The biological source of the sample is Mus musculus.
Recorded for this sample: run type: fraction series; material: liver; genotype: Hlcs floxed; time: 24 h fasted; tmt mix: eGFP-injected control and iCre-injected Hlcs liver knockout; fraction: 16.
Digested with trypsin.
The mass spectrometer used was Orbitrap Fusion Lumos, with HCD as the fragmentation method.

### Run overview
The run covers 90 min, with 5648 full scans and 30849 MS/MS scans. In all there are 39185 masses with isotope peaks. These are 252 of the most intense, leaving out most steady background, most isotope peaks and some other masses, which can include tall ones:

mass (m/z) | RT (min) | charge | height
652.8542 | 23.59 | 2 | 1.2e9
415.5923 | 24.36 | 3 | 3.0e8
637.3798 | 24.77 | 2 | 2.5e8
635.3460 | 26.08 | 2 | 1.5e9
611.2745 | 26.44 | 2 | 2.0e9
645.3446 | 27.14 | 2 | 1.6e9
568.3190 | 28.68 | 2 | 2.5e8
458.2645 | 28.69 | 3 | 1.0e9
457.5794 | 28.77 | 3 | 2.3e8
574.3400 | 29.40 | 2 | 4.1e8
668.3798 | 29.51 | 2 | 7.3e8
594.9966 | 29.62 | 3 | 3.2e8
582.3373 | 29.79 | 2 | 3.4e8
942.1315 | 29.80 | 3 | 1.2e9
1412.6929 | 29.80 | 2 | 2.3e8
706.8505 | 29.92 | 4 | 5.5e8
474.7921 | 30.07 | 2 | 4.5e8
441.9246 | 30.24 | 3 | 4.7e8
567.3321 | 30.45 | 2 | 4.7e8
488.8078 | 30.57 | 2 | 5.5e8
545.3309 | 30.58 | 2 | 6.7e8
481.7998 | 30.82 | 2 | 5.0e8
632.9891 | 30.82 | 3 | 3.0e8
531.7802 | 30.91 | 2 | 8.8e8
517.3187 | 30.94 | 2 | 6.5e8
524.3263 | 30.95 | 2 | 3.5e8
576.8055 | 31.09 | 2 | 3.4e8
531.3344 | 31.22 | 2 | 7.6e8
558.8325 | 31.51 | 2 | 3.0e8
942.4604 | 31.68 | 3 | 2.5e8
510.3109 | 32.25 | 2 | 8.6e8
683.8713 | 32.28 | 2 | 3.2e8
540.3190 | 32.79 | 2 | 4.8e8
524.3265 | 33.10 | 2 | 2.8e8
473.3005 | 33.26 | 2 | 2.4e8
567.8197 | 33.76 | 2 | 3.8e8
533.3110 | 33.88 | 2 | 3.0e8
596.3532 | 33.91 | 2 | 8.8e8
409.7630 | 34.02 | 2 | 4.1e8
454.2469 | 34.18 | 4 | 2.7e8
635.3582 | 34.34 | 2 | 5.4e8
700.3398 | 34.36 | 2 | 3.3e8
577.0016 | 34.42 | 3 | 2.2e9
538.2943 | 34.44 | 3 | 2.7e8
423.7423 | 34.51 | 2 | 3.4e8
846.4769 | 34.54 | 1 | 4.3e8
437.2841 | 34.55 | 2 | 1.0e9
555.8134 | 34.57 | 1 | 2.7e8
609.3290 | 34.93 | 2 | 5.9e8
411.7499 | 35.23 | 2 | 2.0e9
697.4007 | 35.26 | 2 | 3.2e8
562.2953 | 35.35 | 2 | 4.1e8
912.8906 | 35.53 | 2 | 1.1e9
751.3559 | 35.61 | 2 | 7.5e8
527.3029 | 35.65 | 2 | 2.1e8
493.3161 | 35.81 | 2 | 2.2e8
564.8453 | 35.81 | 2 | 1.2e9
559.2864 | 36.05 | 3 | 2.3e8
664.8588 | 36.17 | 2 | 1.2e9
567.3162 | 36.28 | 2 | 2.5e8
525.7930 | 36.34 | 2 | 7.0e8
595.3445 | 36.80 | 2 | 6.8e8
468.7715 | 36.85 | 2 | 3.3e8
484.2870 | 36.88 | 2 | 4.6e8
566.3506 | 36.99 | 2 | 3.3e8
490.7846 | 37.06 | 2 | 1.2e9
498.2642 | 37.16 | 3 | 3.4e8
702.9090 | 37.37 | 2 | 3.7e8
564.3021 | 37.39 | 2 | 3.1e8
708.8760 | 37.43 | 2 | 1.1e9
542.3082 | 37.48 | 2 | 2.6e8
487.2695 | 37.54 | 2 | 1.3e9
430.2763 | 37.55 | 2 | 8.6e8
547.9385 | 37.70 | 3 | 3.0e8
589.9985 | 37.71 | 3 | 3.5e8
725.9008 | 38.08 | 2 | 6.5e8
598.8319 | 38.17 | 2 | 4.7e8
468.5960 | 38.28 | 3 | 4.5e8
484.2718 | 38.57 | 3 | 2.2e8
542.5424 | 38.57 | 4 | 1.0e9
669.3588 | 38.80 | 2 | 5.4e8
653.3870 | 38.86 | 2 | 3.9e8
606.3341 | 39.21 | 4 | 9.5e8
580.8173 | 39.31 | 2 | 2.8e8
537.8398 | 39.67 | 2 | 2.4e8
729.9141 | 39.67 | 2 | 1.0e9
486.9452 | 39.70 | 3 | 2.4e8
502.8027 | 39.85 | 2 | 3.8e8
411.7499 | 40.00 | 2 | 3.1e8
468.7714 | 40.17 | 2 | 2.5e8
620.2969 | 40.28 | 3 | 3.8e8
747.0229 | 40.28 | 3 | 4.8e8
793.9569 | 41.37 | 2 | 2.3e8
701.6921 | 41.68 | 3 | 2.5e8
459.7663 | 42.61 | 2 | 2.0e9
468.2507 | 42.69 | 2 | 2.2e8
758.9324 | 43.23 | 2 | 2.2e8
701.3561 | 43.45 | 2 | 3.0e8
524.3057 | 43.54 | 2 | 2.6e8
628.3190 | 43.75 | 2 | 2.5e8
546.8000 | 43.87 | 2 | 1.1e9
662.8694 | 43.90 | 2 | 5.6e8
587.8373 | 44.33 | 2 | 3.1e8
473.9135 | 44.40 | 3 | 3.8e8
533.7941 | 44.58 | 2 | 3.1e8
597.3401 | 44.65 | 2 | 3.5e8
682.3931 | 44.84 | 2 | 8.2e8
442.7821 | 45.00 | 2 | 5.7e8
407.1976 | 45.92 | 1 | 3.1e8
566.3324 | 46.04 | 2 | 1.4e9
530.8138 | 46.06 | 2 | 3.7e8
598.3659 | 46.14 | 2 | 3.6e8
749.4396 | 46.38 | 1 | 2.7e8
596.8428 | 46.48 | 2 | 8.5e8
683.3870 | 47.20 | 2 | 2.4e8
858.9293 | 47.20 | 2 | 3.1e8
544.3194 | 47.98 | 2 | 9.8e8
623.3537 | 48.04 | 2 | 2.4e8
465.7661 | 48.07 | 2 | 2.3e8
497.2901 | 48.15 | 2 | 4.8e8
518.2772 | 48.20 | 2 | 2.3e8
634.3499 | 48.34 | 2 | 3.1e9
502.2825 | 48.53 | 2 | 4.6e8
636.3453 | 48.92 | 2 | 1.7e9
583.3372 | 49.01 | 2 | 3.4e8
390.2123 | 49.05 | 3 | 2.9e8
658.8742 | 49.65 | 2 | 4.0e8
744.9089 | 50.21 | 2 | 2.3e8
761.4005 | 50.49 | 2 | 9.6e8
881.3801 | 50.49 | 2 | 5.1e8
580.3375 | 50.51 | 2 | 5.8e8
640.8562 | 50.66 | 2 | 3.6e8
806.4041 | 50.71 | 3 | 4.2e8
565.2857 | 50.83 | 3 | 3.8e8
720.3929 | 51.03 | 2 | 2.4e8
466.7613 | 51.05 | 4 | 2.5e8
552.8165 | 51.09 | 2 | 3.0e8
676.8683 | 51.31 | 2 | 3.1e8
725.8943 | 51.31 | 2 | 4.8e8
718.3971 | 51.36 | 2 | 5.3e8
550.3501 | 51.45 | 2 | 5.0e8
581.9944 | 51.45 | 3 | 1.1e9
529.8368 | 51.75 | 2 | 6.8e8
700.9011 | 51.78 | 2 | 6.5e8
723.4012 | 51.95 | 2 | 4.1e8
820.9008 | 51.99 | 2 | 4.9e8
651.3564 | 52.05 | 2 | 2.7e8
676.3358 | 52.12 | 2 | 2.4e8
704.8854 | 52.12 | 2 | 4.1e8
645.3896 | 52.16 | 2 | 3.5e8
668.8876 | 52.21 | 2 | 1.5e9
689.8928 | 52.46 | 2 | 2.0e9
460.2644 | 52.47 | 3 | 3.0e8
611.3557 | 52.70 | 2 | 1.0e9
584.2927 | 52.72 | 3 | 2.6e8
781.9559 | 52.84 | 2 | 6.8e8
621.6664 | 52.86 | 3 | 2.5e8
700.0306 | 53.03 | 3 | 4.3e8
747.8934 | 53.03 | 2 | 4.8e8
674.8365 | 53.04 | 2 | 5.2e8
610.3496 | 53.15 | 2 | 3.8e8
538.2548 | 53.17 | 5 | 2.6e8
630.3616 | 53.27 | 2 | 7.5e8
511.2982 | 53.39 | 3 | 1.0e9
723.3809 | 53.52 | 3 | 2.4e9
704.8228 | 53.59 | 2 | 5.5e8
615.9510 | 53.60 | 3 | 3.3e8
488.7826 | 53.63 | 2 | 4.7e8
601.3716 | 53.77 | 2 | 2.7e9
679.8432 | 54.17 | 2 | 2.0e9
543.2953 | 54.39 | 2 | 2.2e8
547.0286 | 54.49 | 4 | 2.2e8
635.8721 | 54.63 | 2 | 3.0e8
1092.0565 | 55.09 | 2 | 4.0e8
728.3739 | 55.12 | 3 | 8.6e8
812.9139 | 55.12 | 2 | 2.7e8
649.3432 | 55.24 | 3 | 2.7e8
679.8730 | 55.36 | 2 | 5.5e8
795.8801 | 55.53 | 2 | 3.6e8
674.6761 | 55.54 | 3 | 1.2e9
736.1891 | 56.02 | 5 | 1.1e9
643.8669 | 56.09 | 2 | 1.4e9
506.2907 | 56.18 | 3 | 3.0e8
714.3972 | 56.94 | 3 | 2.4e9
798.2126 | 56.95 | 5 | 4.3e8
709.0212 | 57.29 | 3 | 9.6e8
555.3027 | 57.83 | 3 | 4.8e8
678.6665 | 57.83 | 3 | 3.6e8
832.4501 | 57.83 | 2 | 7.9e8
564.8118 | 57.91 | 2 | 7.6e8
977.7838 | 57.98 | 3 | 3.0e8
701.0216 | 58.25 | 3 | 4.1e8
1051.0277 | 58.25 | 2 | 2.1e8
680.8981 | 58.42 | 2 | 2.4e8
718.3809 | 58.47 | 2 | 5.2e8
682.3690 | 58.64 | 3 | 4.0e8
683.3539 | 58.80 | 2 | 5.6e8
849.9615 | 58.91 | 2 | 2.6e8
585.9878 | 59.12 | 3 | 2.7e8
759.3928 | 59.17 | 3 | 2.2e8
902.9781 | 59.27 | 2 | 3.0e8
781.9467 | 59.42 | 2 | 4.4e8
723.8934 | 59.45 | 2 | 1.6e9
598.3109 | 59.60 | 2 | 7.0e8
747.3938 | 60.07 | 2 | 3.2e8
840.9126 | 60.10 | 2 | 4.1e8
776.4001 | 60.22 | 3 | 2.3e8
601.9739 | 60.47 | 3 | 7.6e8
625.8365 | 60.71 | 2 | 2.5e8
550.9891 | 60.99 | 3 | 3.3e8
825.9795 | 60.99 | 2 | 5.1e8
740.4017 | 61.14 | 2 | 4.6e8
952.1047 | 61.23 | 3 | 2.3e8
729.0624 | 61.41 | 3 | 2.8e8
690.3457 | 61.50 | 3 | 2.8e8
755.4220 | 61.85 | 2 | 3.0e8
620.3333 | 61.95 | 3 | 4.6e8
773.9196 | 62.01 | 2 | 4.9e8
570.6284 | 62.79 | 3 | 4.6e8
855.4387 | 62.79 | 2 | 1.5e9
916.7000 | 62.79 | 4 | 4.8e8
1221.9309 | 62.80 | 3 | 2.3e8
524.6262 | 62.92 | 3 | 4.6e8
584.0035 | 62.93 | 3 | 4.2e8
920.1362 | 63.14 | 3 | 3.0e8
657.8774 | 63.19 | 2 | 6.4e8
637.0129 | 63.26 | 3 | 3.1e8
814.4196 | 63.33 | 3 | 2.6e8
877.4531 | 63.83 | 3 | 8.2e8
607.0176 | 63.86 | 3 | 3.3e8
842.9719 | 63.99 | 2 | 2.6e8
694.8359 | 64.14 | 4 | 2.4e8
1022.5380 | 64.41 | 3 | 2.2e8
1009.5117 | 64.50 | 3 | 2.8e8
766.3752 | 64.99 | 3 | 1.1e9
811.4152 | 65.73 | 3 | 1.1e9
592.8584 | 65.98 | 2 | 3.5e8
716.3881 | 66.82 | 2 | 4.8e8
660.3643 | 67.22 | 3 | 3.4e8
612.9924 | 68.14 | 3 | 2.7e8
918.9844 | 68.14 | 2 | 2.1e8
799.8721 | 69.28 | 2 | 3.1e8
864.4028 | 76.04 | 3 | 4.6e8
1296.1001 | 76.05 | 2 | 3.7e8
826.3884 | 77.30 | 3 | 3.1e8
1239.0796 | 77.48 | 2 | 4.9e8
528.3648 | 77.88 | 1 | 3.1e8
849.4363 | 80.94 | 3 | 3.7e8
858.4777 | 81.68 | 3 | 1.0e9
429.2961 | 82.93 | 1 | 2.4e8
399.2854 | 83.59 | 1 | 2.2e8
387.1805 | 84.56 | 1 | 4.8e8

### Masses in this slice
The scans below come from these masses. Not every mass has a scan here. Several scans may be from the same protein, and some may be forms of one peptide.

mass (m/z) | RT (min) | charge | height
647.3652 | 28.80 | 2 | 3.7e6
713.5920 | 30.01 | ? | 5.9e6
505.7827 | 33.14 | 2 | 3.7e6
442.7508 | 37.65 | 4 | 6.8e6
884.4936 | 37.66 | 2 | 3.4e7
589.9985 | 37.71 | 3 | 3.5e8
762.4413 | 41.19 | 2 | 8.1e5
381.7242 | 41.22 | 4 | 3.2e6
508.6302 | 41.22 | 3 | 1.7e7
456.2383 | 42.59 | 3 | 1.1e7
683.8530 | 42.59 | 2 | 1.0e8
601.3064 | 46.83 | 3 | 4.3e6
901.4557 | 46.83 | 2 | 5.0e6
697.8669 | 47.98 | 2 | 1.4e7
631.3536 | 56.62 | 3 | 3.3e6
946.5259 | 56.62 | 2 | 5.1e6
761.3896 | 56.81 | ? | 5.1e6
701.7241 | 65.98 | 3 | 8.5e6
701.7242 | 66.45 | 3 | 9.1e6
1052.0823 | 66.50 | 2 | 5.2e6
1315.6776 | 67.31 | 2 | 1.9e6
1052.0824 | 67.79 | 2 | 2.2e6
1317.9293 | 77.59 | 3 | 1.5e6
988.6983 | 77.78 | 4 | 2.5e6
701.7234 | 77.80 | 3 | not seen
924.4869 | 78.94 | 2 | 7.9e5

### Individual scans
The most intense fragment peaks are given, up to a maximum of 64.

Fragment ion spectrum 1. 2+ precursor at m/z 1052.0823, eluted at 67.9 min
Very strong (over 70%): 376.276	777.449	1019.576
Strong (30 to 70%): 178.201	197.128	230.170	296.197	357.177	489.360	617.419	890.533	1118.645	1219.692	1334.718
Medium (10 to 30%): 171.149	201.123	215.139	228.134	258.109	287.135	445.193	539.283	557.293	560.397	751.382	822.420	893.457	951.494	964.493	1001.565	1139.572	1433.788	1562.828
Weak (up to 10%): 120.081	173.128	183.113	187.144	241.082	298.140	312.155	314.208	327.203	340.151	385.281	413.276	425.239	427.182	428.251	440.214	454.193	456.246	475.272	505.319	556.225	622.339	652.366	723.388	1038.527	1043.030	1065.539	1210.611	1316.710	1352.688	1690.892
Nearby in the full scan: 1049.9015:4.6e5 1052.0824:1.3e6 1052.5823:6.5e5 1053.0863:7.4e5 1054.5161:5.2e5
Matched peaks:
376.276: y1
489.360: y2
560.397: y3
617.419: y4
777.449: y5
890.533: y6
1019.576: y7
1118.645: y8
1219.692: y9
1334.718: y10
1433.788: y11
1562.828: y12
1690.892: y13
215.139: b2
314.208: b3
413.276: b4
1001.565: y7-H2O
1316.710: y10-H2O
197.128: b2-H2O
296.197: b3-H2O
652.366: b6-H2O
187.144: a2
385.281: a4
173.128: TV-CO internal
183.113: TV-H2O internal
201.123: TV internal
228.134: VQ internal
258.109: QE internal
327.203: VVQ internal
357.177: VQE internal
428.251: TVVQ internal
445.193: EVDT internal
456.246: VVQE internal
230.170: tag ion
Sequence: ITVVQEVDTVEIC(+57.02)GALK(+229.16)
Reliability: secure, 99%
Could also be: nothing close

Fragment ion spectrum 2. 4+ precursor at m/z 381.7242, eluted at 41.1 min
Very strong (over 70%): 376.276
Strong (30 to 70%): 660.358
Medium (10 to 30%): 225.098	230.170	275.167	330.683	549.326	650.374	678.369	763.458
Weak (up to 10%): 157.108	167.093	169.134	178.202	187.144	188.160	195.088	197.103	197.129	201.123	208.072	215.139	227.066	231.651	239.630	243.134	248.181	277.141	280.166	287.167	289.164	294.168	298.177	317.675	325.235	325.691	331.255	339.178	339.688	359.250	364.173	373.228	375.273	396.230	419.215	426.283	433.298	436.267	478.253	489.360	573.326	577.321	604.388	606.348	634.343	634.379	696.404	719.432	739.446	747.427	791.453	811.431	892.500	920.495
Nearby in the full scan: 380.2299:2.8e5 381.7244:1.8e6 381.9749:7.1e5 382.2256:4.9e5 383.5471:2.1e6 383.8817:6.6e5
Matched peaks:
376.276: y1
489.360: y2
604.388: y3
225.098: b2
478.253: b4
239.630: b4(2+)
577.321: b5
289.164: b5(2+)
678.369: b6
339.688: b6(2+)
791.453: b7
396.230: b7(2+)
920.495: b8
359.250: y1-NH3
364.173: b3-NH3
660.358: b6-H2O
330.683: b6-H2O(2+)
197.103: a2
549.326: a5
650.374: a6
763.458: a7
892.500: a8
169.134: PV-CO internal
187.144: TL-CO internal
197.129: PV internal
201.123: VT internal
215.139: TL internal
243.134: LE internal
280.166: PVT-H2O internal
294.168: HR internal
298.177: PVT internal
230.170: tag ion
Sequence: SHRPVTLEDLK(+229.16)
Reliability: secure, 99%
Could also be: nothing close

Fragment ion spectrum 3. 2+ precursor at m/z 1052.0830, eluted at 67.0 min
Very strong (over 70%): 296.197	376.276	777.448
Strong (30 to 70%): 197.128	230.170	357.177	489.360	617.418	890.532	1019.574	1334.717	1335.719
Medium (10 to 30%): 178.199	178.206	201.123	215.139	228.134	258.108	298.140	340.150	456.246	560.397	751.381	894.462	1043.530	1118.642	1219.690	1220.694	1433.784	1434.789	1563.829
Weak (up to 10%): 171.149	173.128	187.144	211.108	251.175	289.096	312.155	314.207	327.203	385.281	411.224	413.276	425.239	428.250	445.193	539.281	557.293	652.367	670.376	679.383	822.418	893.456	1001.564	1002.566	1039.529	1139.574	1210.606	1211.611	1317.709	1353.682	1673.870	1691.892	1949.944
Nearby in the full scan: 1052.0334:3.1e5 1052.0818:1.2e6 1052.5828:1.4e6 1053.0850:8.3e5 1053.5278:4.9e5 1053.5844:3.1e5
Same precursor as scan 1. Shared peaks include that scan's y4, y5, y6, y7, y8, y9, y10 and y11.
Matched peaks:
376.276: y1
489.360: y2
560.397: y3
617.418: y4
777.448: y5
890.532: y6
1019.574: y7
1118.642: y8
1219.690: y9
1334.717: y10
1433.784: y11
215.139: b2
314.207: b3
413.276: b4
670.376: b6
1001.564: y7-H2O
1673.870: y13-NH3
197.128: b2-H2O
296.197: b3-H2O
652.367: b6-H2O
187.144: a2
385.281: a4
173.128: TV-CO internal
201.123: TV internal
228.134: VQ internal
258.108: QE internal
289.096: C(+57.02)GA internal
327.203: VVQ internal
357.177: VQE internal
428.250: TVVQ internal
445.193: EVDT internal
456.246: VVQE internal
230.170: tag ion
1002.566: y7-H2O+i
1220.694: y9+i
1335.719: y10+i
Sequence: ITVVQEVDTVEIC(+57.02)GALK(+229.16)
Reliability: secure, 99%
Could also be: nothing close

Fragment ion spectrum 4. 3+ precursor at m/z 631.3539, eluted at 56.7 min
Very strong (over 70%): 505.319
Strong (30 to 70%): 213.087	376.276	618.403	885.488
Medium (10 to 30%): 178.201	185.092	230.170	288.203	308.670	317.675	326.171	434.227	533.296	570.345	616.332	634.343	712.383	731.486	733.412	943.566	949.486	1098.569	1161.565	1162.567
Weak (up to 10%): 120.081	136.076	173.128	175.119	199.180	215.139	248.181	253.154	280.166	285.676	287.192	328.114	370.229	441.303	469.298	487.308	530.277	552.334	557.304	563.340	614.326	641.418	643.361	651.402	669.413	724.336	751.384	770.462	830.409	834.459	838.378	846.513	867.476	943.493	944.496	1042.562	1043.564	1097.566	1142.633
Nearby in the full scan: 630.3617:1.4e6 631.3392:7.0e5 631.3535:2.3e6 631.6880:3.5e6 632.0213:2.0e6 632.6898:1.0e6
Matched peaks:
376.276: y1
505.319: y2
618.403: y3
731.486: y4
846.513: y5
943.566: y6
287.192: b1
434.227: b2
533.296: b3
634.343: b4
733.412: b5
834.459: b6
949.486: b7
1161.565: b9
487.308: y2-H2O
370.229: b2-CH4SO
469.298: b3-CH4SO
570.345: b4-CH4SO
616.332: b4-H2O
669.413: b5-CH4SO
770.462: b6-CH4SO
885.488: b7-CH4SO
1097.566: b9-CH4SO
185.092: DP-CO internal
213.087: DP internal
326.171: PDL internal
328.114: DPD internal
230.170: tag ion
Sequence: (+229.16)-GM(+15.99)VTVTDPDLIEK(+229.16)
Reliability: secure, 99%
Could also be: nothing close

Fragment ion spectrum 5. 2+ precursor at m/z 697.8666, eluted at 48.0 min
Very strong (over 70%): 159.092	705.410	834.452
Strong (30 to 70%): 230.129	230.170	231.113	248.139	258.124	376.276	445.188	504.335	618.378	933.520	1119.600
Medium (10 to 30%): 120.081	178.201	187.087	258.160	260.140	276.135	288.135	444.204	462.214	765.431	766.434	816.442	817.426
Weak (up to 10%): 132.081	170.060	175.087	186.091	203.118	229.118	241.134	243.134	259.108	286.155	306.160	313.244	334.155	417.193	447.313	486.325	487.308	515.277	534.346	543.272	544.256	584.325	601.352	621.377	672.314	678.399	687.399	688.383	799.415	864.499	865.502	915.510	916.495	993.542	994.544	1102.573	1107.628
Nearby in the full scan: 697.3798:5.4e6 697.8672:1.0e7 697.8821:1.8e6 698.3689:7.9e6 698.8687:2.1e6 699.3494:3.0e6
Matched peaks:
376.276: y1
504.335: y2
618.378: y3
705.410: y4
834.452: y5
933.520: y6
1119.600: y7
276.135: b2
462.214: b3
486.325: y2-H2O
487.308: y2-NH3
601.352: y3-NH3
687.399: y4-H2O
688.383: y4-NH3
816.442: y5-H2O
817.426: y5-NH3
915.510: y6-H2O
916.495: y6-NH3
1102.573: y7-NH3
258.124: b2-H2O
259.108: b2-NH3
444.204: b3-H2O
445.188: b3-NH3
543.272: b4-H2O
544.256: b4-NH3
672.314: b5-H2O
248.139: a2
229.118: VE internal
258.160: WV-CO internal
286.155: WV internal
306.160: FW-CO internal
334.155: FW internal
120.081: F immonium
159.092: W immonium
230.170: tag ion
Sequence: QFWVESNQK(+229.16)
Reliability: secure, 99%
Could also be: nothing close

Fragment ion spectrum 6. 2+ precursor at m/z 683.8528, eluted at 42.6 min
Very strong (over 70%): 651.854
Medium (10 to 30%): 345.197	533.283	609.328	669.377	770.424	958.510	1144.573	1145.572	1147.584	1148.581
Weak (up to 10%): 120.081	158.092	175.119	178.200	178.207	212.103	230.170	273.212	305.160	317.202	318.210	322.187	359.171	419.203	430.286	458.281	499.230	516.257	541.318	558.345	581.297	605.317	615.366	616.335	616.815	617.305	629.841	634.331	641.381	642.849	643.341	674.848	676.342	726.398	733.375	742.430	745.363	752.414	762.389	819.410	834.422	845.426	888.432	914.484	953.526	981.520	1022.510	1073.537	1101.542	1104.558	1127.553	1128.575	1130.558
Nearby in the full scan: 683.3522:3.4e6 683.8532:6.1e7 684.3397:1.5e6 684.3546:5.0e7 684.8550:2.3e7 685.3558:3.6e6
Matched peaks:
175.119: y1
322.187: y2
533.283: y4
634.331: y5
762.389: y6
1022.510: y8
345.197: b1
458.281: b2
605.317: b3
733.375: b4
834.422: b5
158.092: y1-NH3
305.160: y2-NH3
419.203: y3-NH3
516.257: y4-NH3
617.305: y5-NH3
745.363: y6-NH3
845.426: y7-CH4SO
958.510: y8-CH4SO
541.318: b3-CH4SO
669.377: b4-CH4SO
770.424: b5-CH4SO
981.520: b7-CH4SO
317.202: a1
430.286: a2
651.854: precursor-CH4SO(2+)
674.848: precursor-H2O(2+)
359.171: PNF internal
120.081: F immonium
230.170: tag ion
Sequence: (+229.16)-DLM(+15.99)QTPNFR
Reliability: secure, 99%
Could also be: nothing close

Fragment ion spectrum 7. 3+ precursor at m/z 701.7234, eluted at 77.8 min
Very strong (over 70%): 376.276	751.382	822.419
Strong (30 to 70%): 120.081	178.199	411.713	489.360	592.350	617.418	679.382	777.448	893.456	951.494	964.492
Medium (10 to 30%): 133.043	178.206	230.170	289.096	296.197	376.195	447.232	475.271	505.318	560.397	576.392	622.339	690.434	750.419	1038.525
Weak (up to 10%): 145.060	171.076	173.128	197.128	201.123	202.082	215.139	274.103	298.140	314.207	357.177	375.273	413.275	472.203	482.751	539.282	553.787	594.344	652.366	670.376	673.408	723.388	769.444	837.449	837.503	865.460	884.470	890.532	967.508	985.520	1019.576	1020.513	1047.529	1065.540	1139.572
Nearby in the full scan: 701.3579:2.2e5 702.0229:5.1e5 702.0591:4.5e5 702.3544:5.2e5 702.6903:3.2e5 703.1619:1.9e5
Same neutral mass as scan 1, in a different charge state, but 10 min later. The peaks in common include scan 1's b4, y1, y2, y3, y4, y5, y6 and y7.
Matched peaks:
376.276: y1
489.360: y2
560.397: y3
617.418: y4
777.448: y5
890.532: y6
1019.576: y7
215.139: b2
314.207: b3
413.275: b4
670.376: b6
769.444: b7
884.470: b8
985.520: b9
197.128: b2-H2O
296.197: b3-H2O
652.366: b6-H2O
967.508: b9-H2O
289.096: C(+57.02)GA internal
357.177: VQE internal
472.203: QEVD internal
133.043: C(cam) immonium
230.170: tag ion
Sequence: ITVVQEVDTVEIC(+57.02)GALK(+229.16)
Reliability: secure, 99%
Could also be: nothing close

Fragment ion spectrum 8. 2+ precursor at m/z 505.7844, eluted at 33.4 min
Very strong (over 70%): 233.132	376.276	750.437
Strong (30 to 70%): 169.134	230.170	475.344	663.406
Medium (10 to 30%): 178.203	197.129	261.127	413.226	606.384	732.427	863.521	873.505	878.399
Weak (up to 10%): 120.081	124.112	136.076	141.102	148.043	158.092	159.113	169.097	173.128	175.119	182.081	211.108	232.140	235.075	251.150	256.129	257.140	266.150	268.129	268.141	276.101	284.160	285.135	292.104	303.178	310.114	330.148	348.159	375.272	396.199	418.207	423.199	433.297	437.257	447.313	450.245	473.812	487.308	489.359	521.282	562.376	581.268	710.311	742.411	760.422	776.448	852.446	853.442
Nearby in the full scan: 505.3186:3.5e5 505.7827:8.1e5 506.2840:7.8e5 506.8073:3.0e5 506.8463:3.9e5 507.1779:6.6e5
Matched peaks:
376.276: y1
475.344: y2
606.384: y3
663.406: y4
750.437: y5
863.521: y6
261.127: b2
348.159: b3
732.427: y5-H2O
197.129: b2-CH4SO
284.160: b3-CH4SO
330.148: b3-H2O
233.132: a2
276.101: SGM internal
230.170: tag ion
Sequence: M(+15.99)LSGMVK(+229.16)
Reliability: secure, 99%
Could also be: nothing close

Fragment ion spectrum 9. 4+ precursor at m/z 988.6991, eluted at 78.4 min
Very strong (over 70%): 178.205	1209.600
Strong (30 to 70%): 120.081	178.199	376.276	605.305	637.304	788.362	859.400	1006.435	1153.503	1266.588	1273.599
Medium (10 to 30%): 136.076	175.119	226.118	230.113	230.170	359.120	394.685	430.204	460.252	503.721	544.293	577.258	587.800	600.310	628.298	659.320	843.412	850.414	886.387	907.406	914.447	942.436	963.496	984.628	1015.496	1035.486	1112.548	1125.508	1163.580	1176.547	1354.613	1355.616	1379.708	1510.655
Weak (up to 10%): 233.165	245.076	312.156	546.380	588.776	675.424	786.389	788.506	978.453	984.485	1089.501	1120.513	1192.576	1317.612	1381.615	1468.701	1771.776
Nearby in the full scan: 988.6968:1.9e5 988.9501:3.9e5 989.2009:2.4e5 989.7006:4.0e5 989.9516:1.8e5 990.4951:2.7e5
Matched peaks:
175.119: y1
460.252: y4
907.406: y8
978.453: y9
1176.547: y11
588.776: y11(2+)
1273.599: y12
637.304: y12(2+)
544.293: b4
659.320: b5
788.362: b6
859.400: b7
1006.435: b8
1153.503: b9
1266.588: b10
1381.615: b11
1510.655: b12
1771.776: b14
600.310: y6-CH4SO
786.389: y7-CH4SO
843.412: y8-CH4SO
914.447: y9-CH4SO
1015.496: y10-CH4SO
1112.548: y11-CH4SO
1209.600: y12-CH4SO
605.305: y12-CH4SO(2+)
628.298: y12-H2O(2+)
1379.708: y14-CH4SO
942.436: b8-CH4SO
1089.501: b9-CH4SO
1317.612: b11-CH4SO
1125.508: a9
230.113: TAG internal
245.076: DE internal
359.120: DEN internal
120.081: F immonium
136.076: Y immonium
230.170: tag ion
Sequence: (+229.16)-AAGDDEAM(+15.99)FIDENFC(+57.02)TALEYGLPPTAGWGM(+15.99)GIDR
Reliability: probable, 90%
Could also be: nothing close

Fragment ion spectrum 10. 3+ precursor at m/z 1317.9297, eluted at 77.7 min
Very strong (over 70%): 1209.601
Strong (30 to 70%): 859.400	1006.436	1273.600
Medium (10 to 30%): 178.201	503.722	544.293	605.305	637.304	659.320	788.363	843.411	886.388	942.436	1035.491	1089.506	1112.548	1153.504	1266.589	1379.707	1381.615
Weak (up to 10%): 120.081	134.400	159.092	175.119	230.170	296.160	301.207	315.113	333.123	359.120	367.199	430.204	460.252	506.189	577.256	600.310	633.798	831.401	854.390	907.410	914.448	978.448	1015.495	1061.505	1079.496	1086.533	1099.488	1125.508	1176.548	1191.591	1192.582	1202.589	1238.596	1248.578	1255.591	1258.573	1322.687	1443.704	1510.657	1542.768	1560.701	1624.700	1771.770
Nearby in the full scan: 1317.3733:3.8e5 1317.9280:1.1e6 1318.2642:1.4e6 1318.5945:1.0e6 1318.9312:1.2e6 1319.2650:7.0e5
The same neutral mass as scan 9, in a different charge state. Recurring here: scan 9's b14, y1, y4, y8, y9, y11, y12 and y12(2+).
Matched peaks:
175.119: y1
460.252: y4
907.410: y8
978.448: y9
1079.496: y10
1176.548: y11
1273.600: y12
637.304: y12(2+)
1443.704: y14
301.207: b1
544.293: b4
659.320: b5
788.363: b6
859.400: b7
1006.436: b8
1153.504: b9
1266.589: b10
1381.615: b11
1510.657: b12
1624.700: b13
1771.770: b14
600.310: y6-CH4SO
843.411: y8-CH4SO
914.448: y9-CH4SO
1015.495: y10-CH4SO
1112.548: y11-CH4SO
1209.601: y12-CH4SO
1255.591: y12-H2O
605.305: y12-CH4SO(2+)
1322.687: y13-CH4SO
1379.707: y14-CH4SO
1542.768: y15-CH4SO
942.436: b8-CH4SO
1089.506: b9-CH4SO
1202.589: b10-CH4SO
1248.578: b10-H2O
1560.701: b13-CH4SO
831.401: a7
1125.508: a9
1238.596: a10
296.160: PPT internal
315.113: C(+57.02)TA-H2O internal
333.123: C(+57.02)TA internal
359.120: DEN internal
367.199: PPTA internal
506.189: DENF internal
120.081: F immonium
159.092: W immonium
230.170: tag ion
Sequence: (+229.16)-AAGDDEAM(+15.99)FIDENFC(+57.02)TALEYGLPPTAGWGM(+15.99)GIDR
Reliability: secure, 98%
Could also be: nothing close

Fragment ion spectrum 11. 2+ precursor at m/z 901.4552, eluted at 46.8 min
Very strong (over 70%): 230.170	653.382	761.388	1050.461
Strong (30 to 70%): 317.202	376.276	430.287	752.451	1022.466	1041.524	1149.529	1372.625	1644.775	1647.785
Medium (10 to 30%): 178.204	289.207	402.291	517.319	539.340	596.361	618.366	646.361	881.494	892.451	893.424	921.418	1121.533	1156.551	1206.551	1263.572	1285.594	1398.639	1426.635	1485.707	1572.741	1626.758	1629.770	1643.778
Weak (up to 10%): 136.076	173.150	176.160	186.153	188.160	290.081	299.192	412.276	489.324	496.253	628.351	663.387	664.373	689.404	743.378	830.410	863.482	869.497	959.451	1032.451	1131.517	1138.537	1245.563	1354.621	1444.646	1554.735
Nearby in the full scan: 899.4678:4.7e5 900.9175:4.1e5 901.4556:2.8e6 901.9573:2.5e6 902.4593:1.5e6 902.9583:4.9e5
Matched peaks:
376.276: y1
539.340: y2
596.361: y3
653.382: y4
752.451: y5
881.494: y6
1041.524: y7
1156.551: y8
1285.594: y9
1372.625: y10
1485.707: y11
317.202: b1
430.287: b2
517.319: b3
646.361: b4
761.388: b5
921.418: b6
1050.461: b7
1149.529: b8
1206.551: b9
1263.572: b10
1426.635: b11
863.482: y6-H2O
1138.537: y8-H2O
1354.621: y10-H2O
412.276: b2-H2O
628.351: b4-H2O
743.378: b5-H2O
1032.451: b7-H2O
1131.517: b8-H2O
1245.563: b10-H2O
289.207: a1
402.291: a2
489.324: a3
618.366: a4
893.424: a6
1022.466: a7
1121.533: a8
1398.639: a11
892.451: precursor-H2O(2+)
290.081: C(+57.02)E internal
136.076: Y immonium
230.170: tag ion
Sequence: (+229.16)-SLSEDC(+57.02)EVGGYK(+229.16)
Reliability: secure, 99%
Could also be: nothing close

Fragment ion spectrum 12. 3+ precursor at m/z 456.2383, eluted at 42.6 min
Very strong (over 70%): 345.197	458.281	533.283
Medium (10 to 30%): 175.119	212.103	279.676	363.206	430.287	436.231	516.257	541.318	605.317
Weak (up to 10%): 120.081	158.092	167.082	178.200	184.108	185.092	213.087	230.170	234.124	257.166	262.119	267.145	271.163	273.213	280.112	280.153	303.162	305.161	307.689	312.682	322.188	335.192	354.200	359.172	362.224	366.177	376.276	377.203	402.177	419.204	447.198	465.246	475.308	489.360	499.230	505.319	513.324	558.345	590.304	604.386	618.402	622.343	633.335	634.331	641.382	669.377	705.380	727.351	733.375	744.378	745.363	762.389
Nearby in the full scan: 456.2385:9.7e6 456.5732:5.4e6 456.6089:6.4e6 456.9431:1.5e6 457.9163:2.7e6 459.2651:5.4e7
The same neutral mass as scan 6, in a different charge state and at about the same time. The peaks in common include that scan's b2, b3, b4, y1, y2, y4, y5 and y6.
Matched peaks:
175.119: y1
322.188: y2
436.231: y3
533.283: y4
267.145: y4(2+)
634.331: y5
762.389: y6
345.197: b1
458.281: b2
605.317: b3
733.375: b4
158.092: y1-NH3
305.161: y2-NH3
419.204: y3-NH3
516.257: y4-NH3
744.378: y6-H2O
745.363: y6-NH3
541.318: b3-CH4SO
669.377: b4-CH4SO
430.287: a2
705.380: a4
184.108: PN-CO internal
212.103: PN internal
234.124: NF-CO internal
262.119: NF internal
359.172: PNF internal
120.081: F immonium
230.170: tag ion
Sequence: (+229.16)-DLM(+15.99)QTPNFR
Reliability: secure, 99%
Could also be: nothing close

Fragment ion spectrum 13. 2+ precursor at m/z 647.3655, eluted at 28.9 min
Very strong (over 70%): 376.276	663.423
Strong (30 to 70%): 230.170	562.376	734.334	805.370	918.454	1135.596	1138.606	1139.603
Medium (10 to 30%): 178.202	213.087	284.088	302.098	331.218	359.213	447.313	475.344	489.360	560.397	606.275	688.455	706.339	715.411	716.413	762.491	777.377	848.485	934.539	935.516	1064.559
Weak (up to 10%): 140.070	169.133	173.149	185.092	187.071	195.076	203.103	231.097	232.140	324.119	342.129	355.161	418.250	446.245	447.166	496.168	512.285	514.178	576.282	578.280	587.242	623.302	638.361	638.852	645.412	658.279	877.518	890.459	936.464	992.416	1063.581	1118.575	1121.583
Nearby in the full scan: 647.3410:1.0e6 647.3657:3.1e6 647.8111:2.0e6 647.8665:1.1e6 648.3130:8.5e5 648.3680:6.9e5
Matched peaks:
376.276: y1
489.360: y2
560.397: y3
688.455: y4
848.485: y5
935.516: y6
359.213: b1
446.245: b2
606.275: b3
734.334: b4
805.370: b5
918.454: b6
331.218: a1
418.250: a2
578.280: a3
706.339: a4
777.377: a5
890.459: a6
638.361: precursor-H2O(2+)
638.852: precursor-NH3(2+)
447.166: SC(+57.02)QA internal
230.170: tag ion
Sequence: (+229.16)-ESC(+57.02)QAIK(+229.16)
Reliability: secure, 99%
Could also be: nothing close

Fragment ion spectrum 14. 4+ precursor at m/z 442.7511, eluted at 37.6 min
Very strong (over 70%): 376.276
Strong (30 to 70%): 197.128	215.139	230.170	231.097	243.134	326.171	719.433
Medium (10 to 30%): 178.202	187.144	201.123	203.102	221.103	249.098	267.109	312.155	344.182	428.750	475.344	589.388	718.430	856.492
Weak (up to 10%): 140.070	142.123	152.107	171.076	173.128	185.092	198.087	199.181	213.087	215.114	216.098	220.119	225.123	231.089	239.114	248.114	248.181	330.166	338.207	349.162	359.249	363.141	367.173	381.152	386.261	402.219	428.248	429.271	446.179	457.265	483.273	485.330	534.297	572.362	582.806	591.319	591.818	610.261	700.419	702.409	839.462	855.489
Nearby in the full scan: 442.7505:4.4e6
Matched peaks:
376.276: y1
475.344: y2
589.388: y3
718.430: y4
855.489: y5
428.248: y5(2+)
215.139: b2
344.182: b3
457.265: b4
359.249: y1-NH3
572.362: y3-NH3
700.419: y4-H2O
483.273: y6-H2O(2+)
197.128: b2-H2O
326.171: b3-H2O
187.144: a2
429.271: a4
198.087: NT-H2O internal
203.102: TE-CO internal
213.087: TE-H2O internal
216.098: NT internal
225.123: EI-H2O internal
231.097: TE internal
239.114: HE-CO internal
243.134: EI internal
249.098: HE-H2O internal
267.109: HE internal
349.162: TQH-H2O internal
363.141: HEN-H2O internal
367.173: TQH internal
381.152: HEN internal
230.170: tag ion
Sequence: LTEIINTQHENVK(+229.16)
Reliability: secure, 99%
Could also be: nothing close

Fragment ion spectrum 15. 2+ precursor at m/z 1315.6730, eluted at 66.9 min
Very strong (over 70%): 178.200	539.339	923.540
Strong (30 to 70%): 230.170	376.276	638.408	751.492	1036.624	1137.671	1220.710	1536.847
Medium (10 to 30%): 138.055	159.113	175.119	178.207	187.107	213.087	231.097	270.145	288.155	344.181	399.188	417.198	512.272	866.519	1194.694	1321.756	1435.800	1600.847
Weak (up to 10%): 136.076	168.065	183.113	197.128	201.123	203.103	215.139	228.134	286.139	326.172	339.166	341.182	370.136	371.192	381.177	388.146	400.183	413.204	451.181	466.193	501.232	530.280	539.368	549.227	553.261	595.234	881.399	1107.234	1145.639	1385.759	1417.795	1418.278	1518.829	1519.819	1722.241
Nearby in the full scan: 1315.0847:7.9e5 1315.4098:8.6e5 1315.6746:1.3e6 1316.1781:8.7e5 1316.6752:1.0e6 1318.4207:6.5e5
Matched peaks: -
Sequence: no reliable match

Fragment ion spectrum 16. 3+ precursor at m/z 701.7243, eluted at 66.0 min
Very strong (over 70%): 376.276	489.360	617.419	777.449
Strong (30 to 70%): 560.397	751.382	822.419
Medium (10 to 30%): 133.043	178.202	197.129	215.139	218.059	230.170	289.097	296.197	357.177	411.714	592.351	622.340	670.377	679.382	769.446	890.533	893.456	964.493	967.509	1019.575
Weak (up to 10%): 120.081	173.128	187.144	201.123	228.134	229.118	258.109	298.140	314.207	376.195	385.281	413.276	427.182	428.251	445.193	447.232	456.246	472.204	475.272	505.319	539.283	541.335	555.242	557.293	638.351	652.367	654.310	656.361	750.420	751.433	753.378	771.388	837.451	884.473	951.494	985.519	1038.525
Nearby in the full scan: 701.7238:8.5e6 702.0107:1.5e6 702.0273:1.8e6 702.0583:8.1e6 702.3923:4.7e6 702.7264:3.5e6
Same neutral mass as scan 3, in a different charge state. The peaks in common include that scan's b6, y1, y2, y3, y4, y5, y6 and y7.
Matched peaks:
376.276: y1
489.360: y2
560.397: y3
617.419: y4
777.449: y5
890.533: y6
1019.575: y7
215.139: b2
314.207: b3
413.276: b4
541.335: b5
670.377: b6
769.446: b7
884.473: b8
985.519: b9
197.129: b2-H2O
296.197: b3-H2O
652.367: b6-H2O
751.433: b7-H2O
967.509: b9-H2O
187.144: a2
385.281: a4
173.128: TV-CO internal
201.123: TV internal
218.059: C(+57.02)G internal
228.134: VQ internal
229.118: EV internal
258.109: QE internal
289.097: C(+57.02)GA internal
357.177: VQE internal
428.251: TVVQ internal
445.193: EVDT internal
456.246: VVQE internal
472.204: QEVD internal
133.043: C(cam) immonium
230.170: tag ion
Sequence: ITVVQEVDTVEIC(+57.02)GALK(+229.16)
Reliability: secure, 99%
Could also be: nothing close

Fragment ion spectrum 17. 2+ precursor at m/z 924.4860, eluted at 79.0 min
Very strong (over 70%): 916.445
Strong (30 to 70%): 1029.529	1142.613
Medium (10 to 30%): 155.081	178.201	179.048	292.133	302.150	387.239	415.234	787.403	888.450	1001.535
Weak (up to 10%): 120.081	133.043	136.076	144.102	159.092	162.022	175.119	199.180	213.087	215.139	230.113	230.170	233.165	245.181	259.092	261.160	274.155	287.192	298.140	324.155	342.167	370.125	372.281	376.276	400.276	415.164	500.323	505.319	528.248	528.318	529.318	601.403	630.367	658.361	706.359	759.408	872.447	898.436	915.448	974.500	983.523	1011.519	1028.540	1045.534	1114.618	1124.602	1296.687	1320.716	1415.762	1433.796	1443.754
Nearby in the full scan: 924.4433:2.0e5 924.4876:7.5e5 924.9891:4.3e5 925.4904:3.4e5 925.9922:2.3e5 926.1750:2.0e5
Matched peaks:
179.048: y1
292.133: y2
706.359: y6
287.192: b1
400.276: b2
529.318: b3
658.361: b4
787.403: b5
916.445: b6
1029.529: b7
1142.613: b8
1296.687: b10
1443.754: b11
898.436: b6-H2O
1011.519: b7-H2O
1124.602: b8-H2O
372.281: a2
630.367: a4
759.408: a5
888.450: a6
1001.535: a7
1114.618: a8
1415.762: a11
155.081: PG internal
233.165: FI-CO internal
259.092: EE internal
261.160: FI internal
302.150: PGF internal
415.234: LPGF internal
528.318: PGFIL internal
120.081: F immonium
133.043: C(cam) immonium
230.170: tag ion
Sequence: (+229.16)-GIEEEEILPGFILC(+57.02)
Reliability: secure, 99%
Could also be: nothing close

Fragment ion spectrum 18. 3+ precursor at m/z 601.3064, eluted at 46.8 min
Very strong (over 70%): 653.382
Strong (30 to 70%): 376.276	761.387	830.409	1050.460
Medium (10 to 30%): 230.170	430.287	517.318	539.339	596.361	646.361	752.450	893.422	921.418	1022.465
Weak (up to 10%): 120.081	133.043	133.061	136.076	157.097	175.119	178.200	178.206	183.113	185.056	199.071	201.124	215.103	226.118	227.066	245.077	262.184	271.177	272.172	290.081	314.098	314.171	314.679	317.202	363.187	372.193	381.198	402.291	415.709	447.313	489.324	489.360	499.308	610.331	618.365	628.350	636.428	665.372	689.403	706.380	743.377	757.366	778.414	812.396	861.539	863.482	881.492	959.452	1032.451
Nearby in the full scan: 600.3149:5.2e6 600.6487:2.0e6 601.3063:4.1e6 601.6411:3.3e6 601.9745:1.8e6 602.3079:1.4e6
Same neutral mass as scan 11, at another charge and at about the same time. Shared peaks include that scan's b6, b7, y1, y2, y3, y4, y5 and y6.
Matched peaks:
376.276: y1
539.339: y2
596.361: y3
653.382: y4
752.450: y5
881.492: y6
317.202: b1
430.287: b2
517.318: b3
646.361: b4
761.387: b5
921.418: b6
1050.460: b7
863.482: y6-H2O
499.308: b3-H2O
628.350: b4-H2O
743.377: b5-H2O
1032.451: b7-H2O
402.291: a2
489.324: a3
618.365: a4
893.422: a6
1022.465: a7
157.097: VG internal
183.113: LS-H2O internal
201.124: LS internal
227.066: ED-H2O internal
245.077: ED internal
290.081: C(+57.02)E internal
133.043: C(cam) immonium
136.076: Y immonium
230.170: tag ion
Sequence: (+229.16)-SLSEDC(+57.02)EVGGYK(+229.16)
Reliability: secure, 99%
Could also be: nothing close

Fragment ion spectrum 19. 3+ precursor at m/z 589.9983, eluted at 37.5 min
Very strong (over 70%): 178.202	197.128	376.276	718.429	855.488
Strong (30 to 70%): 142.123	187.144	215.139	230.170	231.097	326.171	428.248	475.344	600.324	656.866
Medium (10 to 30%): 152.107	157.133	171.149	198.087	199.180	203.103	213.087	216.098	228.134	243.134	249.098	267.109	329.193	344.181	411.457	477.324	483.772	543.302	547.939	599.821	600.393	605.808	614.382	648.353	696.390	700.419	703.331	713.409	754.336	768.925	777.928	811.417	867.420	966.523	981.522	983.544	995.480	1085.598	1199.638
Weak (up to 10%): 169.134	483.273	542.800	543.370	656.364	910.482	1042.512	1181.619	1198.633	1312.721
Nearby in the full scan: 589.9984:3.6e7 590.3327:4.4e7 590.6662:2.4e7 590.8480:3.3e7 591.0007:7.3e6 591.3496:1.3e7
The same neutral mass as scan 14, in a different charge state and at about the same time. The peaks in common include that scan's b2, b3, y1, y2, y4, y5 and y5(2+).
Matched peaks:
376.276: y1
475.344: y2
718.429: y4
855.488: y5
428.248: y5(2+)
983.544: y6
542.800: y7(2+)
1198.633: y8
599.821: y8(2+)
656.364: y9(2+)
215.139: b2
344.181: b3
700.419: y4-H2O
966.523: y6-NH3
483.273: y6-H2O(2+)
1181.619: y8-NH3
197.128: b2-H2O
326.171: b3-H2O
187.144: a2
198.087: NT-H2O internal
203.103: TE-CO internal
213.087: TE-H2O internal
216.098: NT internal
228.134: IN internal
231.097: TE internal
243.134: EI internal
249.098: HE-H2O internal
267.109: HE internal
230.170: tag ion
543.302: y7(2+)+i
Sequence: LTEIINTQHENVK(+229.16)
Reliability: secure, 99%
Could also be: nothing close

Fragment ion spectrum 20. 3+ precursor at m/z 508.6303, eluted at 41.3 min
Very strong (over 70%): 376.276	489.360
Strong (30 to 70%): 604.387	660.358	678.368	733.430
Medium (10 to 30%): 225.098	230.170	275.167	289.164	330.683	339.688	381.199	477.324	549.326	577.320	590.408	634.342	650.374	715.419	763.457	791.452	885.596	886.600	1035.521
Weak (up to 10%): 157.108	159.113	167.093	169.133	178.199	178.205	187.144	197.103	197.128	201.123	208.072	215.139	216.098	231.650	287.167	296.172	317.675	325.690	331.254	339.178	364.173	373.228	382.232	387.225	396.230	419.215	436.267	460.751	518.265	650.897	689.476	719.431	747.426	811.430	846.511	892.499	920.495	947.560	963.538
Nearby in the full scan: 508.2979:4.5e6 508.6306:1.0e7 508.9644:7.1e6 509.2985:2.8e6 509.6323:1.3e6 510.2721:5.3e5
The same neutral mass as scan 2, in a different charge state and at about the same time. The peaks in common include scan 2's b6, b6(2+), b7, b7(2+), b8, y1, y2 and y3.
Matched peaks:
376.276: y1
489.360: y2
604.387: y3
733.430: y4
846.511: y5
947.560: y6
225.098: b2
381.199: b3
577.320: b5
289.164: b5(2+)
678.368: b6
339.688: b6(2+)
791.452: b7
396.230: b7(2+)
920.495: b8
460.751: b8(2+)
1035.521: b9
518.265: b9(2+)
715.419: y4-H2O
364.173: b3-NH3
660.358: b6-H2O
330.683: b6-H2O(2+)
387.225: b7-H2O(2+)
197.103: a2
549.326: a5
650.374: a6
763.457: a7
892.499: a8
169.133: PV-CO internal
187.144: TL-CO internal
197.128: PV internal
201.123: VT internal
215.139: TL internal
230.170: tag ion
Sequence: SHRPVTLEDLK(+229.16)
Reliability: secure, 99%
Could also be: nothing close

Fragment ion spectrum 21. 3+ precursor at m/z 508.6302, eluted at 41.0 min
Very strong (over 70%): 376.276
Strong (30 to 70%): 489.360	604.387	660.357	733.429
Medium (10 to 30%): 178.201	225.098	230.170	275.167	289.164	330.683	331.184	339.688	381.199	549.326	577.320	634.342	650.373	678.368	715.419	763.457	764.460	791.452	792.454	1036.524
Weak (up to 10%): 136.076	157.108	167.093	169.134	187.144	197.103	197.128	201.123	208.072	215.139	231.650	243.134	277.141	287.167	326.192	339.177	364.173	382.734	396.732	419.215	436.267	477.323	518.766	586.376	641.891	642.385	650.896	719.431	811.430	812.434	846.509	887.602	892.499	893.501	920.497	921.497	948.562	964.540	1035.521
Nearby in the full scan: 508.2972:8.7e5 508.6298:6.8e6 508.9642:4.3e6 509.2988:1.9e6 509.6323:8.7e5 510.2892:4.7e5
Same precursor as scan 20 and at about the same time. The peaks in common include that scan's b7, b8, b9, y1, y2, y3, y4 and y5.
Matched peaks:
376.276: y1
489.360: y2
604.387: y3
733.429: y4
846.509: y5
225.098: b2
381.199: b3
577.320: b5
289.164: b5(2+)
678.368: b6
339.688: b6(2+)
791.452: b7
920.497: b8
1035.521: b9
586.376: y3-H2O
715.419: y4-H2O
364.173: b3-NH3
660.357: b6-H2O
330.683: b6-H2O(2+)
197.103: a2
549.326: a5
650.373: a6
763.457: a7
892.499: a8
169.134: PV-CO internal
187.144: TL-CO internal
197.128: PV internal
201.123: VT internal
215.139: TL internal
243.134: LE internal
230.170: tag ion
Sequence: SHRPVTLEDLK(+229.16)
Reliability: secure, 99%
Could also be: nothing close

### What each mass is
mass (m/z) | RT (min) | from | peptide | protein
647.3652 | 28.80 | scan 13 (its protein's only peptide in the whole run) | (+229.16)-ESC(+57.02)QAIK(+229.16) | Hyal1 (rests on one peptide)
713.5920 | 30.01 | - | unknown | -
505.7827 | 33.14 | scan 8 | M(+15.99)LSGMVK(+229.16) | Kars1
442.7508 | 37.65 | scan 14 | LTEIINTQHENVK(+229.16) | Gpd1
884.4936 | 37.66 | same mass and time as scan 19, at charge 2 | LTEIINTQHENVK(+229.16) | Gpd1
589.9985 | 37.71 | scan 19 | LTEIINTQHENVK(+229.16) | Gpd1
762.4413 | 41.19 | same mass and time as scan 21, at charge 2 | SHRPVTLEDLK(+229.16) | Cyp4v2
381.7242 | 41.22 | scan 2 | SHRPVTLEDLK(+229.16) | Cyp4v2
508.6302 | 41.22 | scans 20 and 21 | SHRPVTLEDLK(+229.16) | Cyp4v2
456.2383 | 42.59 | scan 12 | (+229.16)-DLM(+15.99)QTPNFR | Gpd1
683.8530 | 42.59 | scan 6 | (+229.16)-DLM(+15.99)QTPNFR | Gpd1
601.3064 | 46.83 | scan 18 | (+229.16)-SLSEDC(+57.02)EVGGYK(+229.16) | Cyp4v2
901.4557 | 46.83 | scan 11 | (+229.16)-SLSEDC(+57.02)EVGGYK(+229.16) | Cyp4v2
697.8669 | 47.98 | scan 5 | QFWVESNQK(+229.16) | Cyp4v2
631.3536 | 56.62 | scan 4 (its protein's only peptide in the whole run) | (+229.16)-GM(+15.99)VTVTDPDLIEK(+229.16) | Uba6 (rests on one peptide)
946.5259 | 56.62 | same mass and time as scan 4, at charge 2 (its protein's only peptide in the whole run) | (+229.16)-GM(+15.99)VTVTDPDLIEK(+229.16) | Uba6 (rests on one peptide)
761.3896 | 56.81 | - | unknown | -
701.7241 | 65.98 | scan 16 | ITVVQEVDTVEIC(+57.02)GALK(+229.16) | Gpd1
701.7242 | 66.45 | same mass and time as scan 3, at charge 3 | ITVVQEVDTVEIC(+57.02)GALK(+229.16) | Gpd1
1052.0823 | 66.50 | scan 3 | ITVVQEVDTVEIC(+57.02)GALK(+229.16) | Gpd1
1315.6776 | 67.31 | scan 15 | unknown | -
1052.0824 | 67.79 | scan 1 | ITVVQEVDTVEIC(+57.02)GALK(+229.16) | Gpd1
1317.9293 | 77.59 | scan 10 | (+229.16)-AAGDDEAM(+15.99)FIDENFC(+57.02)TALEYGLPPTAGWGM(+15.99)GIDR | Kars1
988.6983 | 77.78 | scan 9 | (+229.16)-AAGDDEAM(+15.99)FIDENFC(+57.02)TALEYGLPPTAGWGM(+15.99)GIDR | Kars1
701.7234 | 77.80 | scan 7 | ITVVQEVDTVEIC(+57.02)GALK(+229.16) | Gpd1
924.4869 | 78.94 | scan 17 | (+229.16)-GIEEEEILPGFILC(+57.02) | Gspt1 (or a close relative)

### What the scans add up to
- Scans 1, 3, 6, 7, 12, 14, 16 and 19: 3 peptides of Glycerol-3-phosphate dehydrogenase [NAD(+)], cytoplasmic (Gpd1, P13707). These scans cover residues 50-62 and 179-204 of its 349 residues.
- Scans 2, 5, 11, 18, 20 and 21: 3 peptides of Cytochrome P450 4V2 (Cyp4v2, Q9DBW0). These scans cover residues 366-376, 401-412 and 487-495 of its 525 residues.
- Scans 8, 9 and 10: 2 peptides of Lysine--tRNA ligase (Kars1, Q99MN1). These scans cover residues 355-361 and 518-551 of its 595 residues.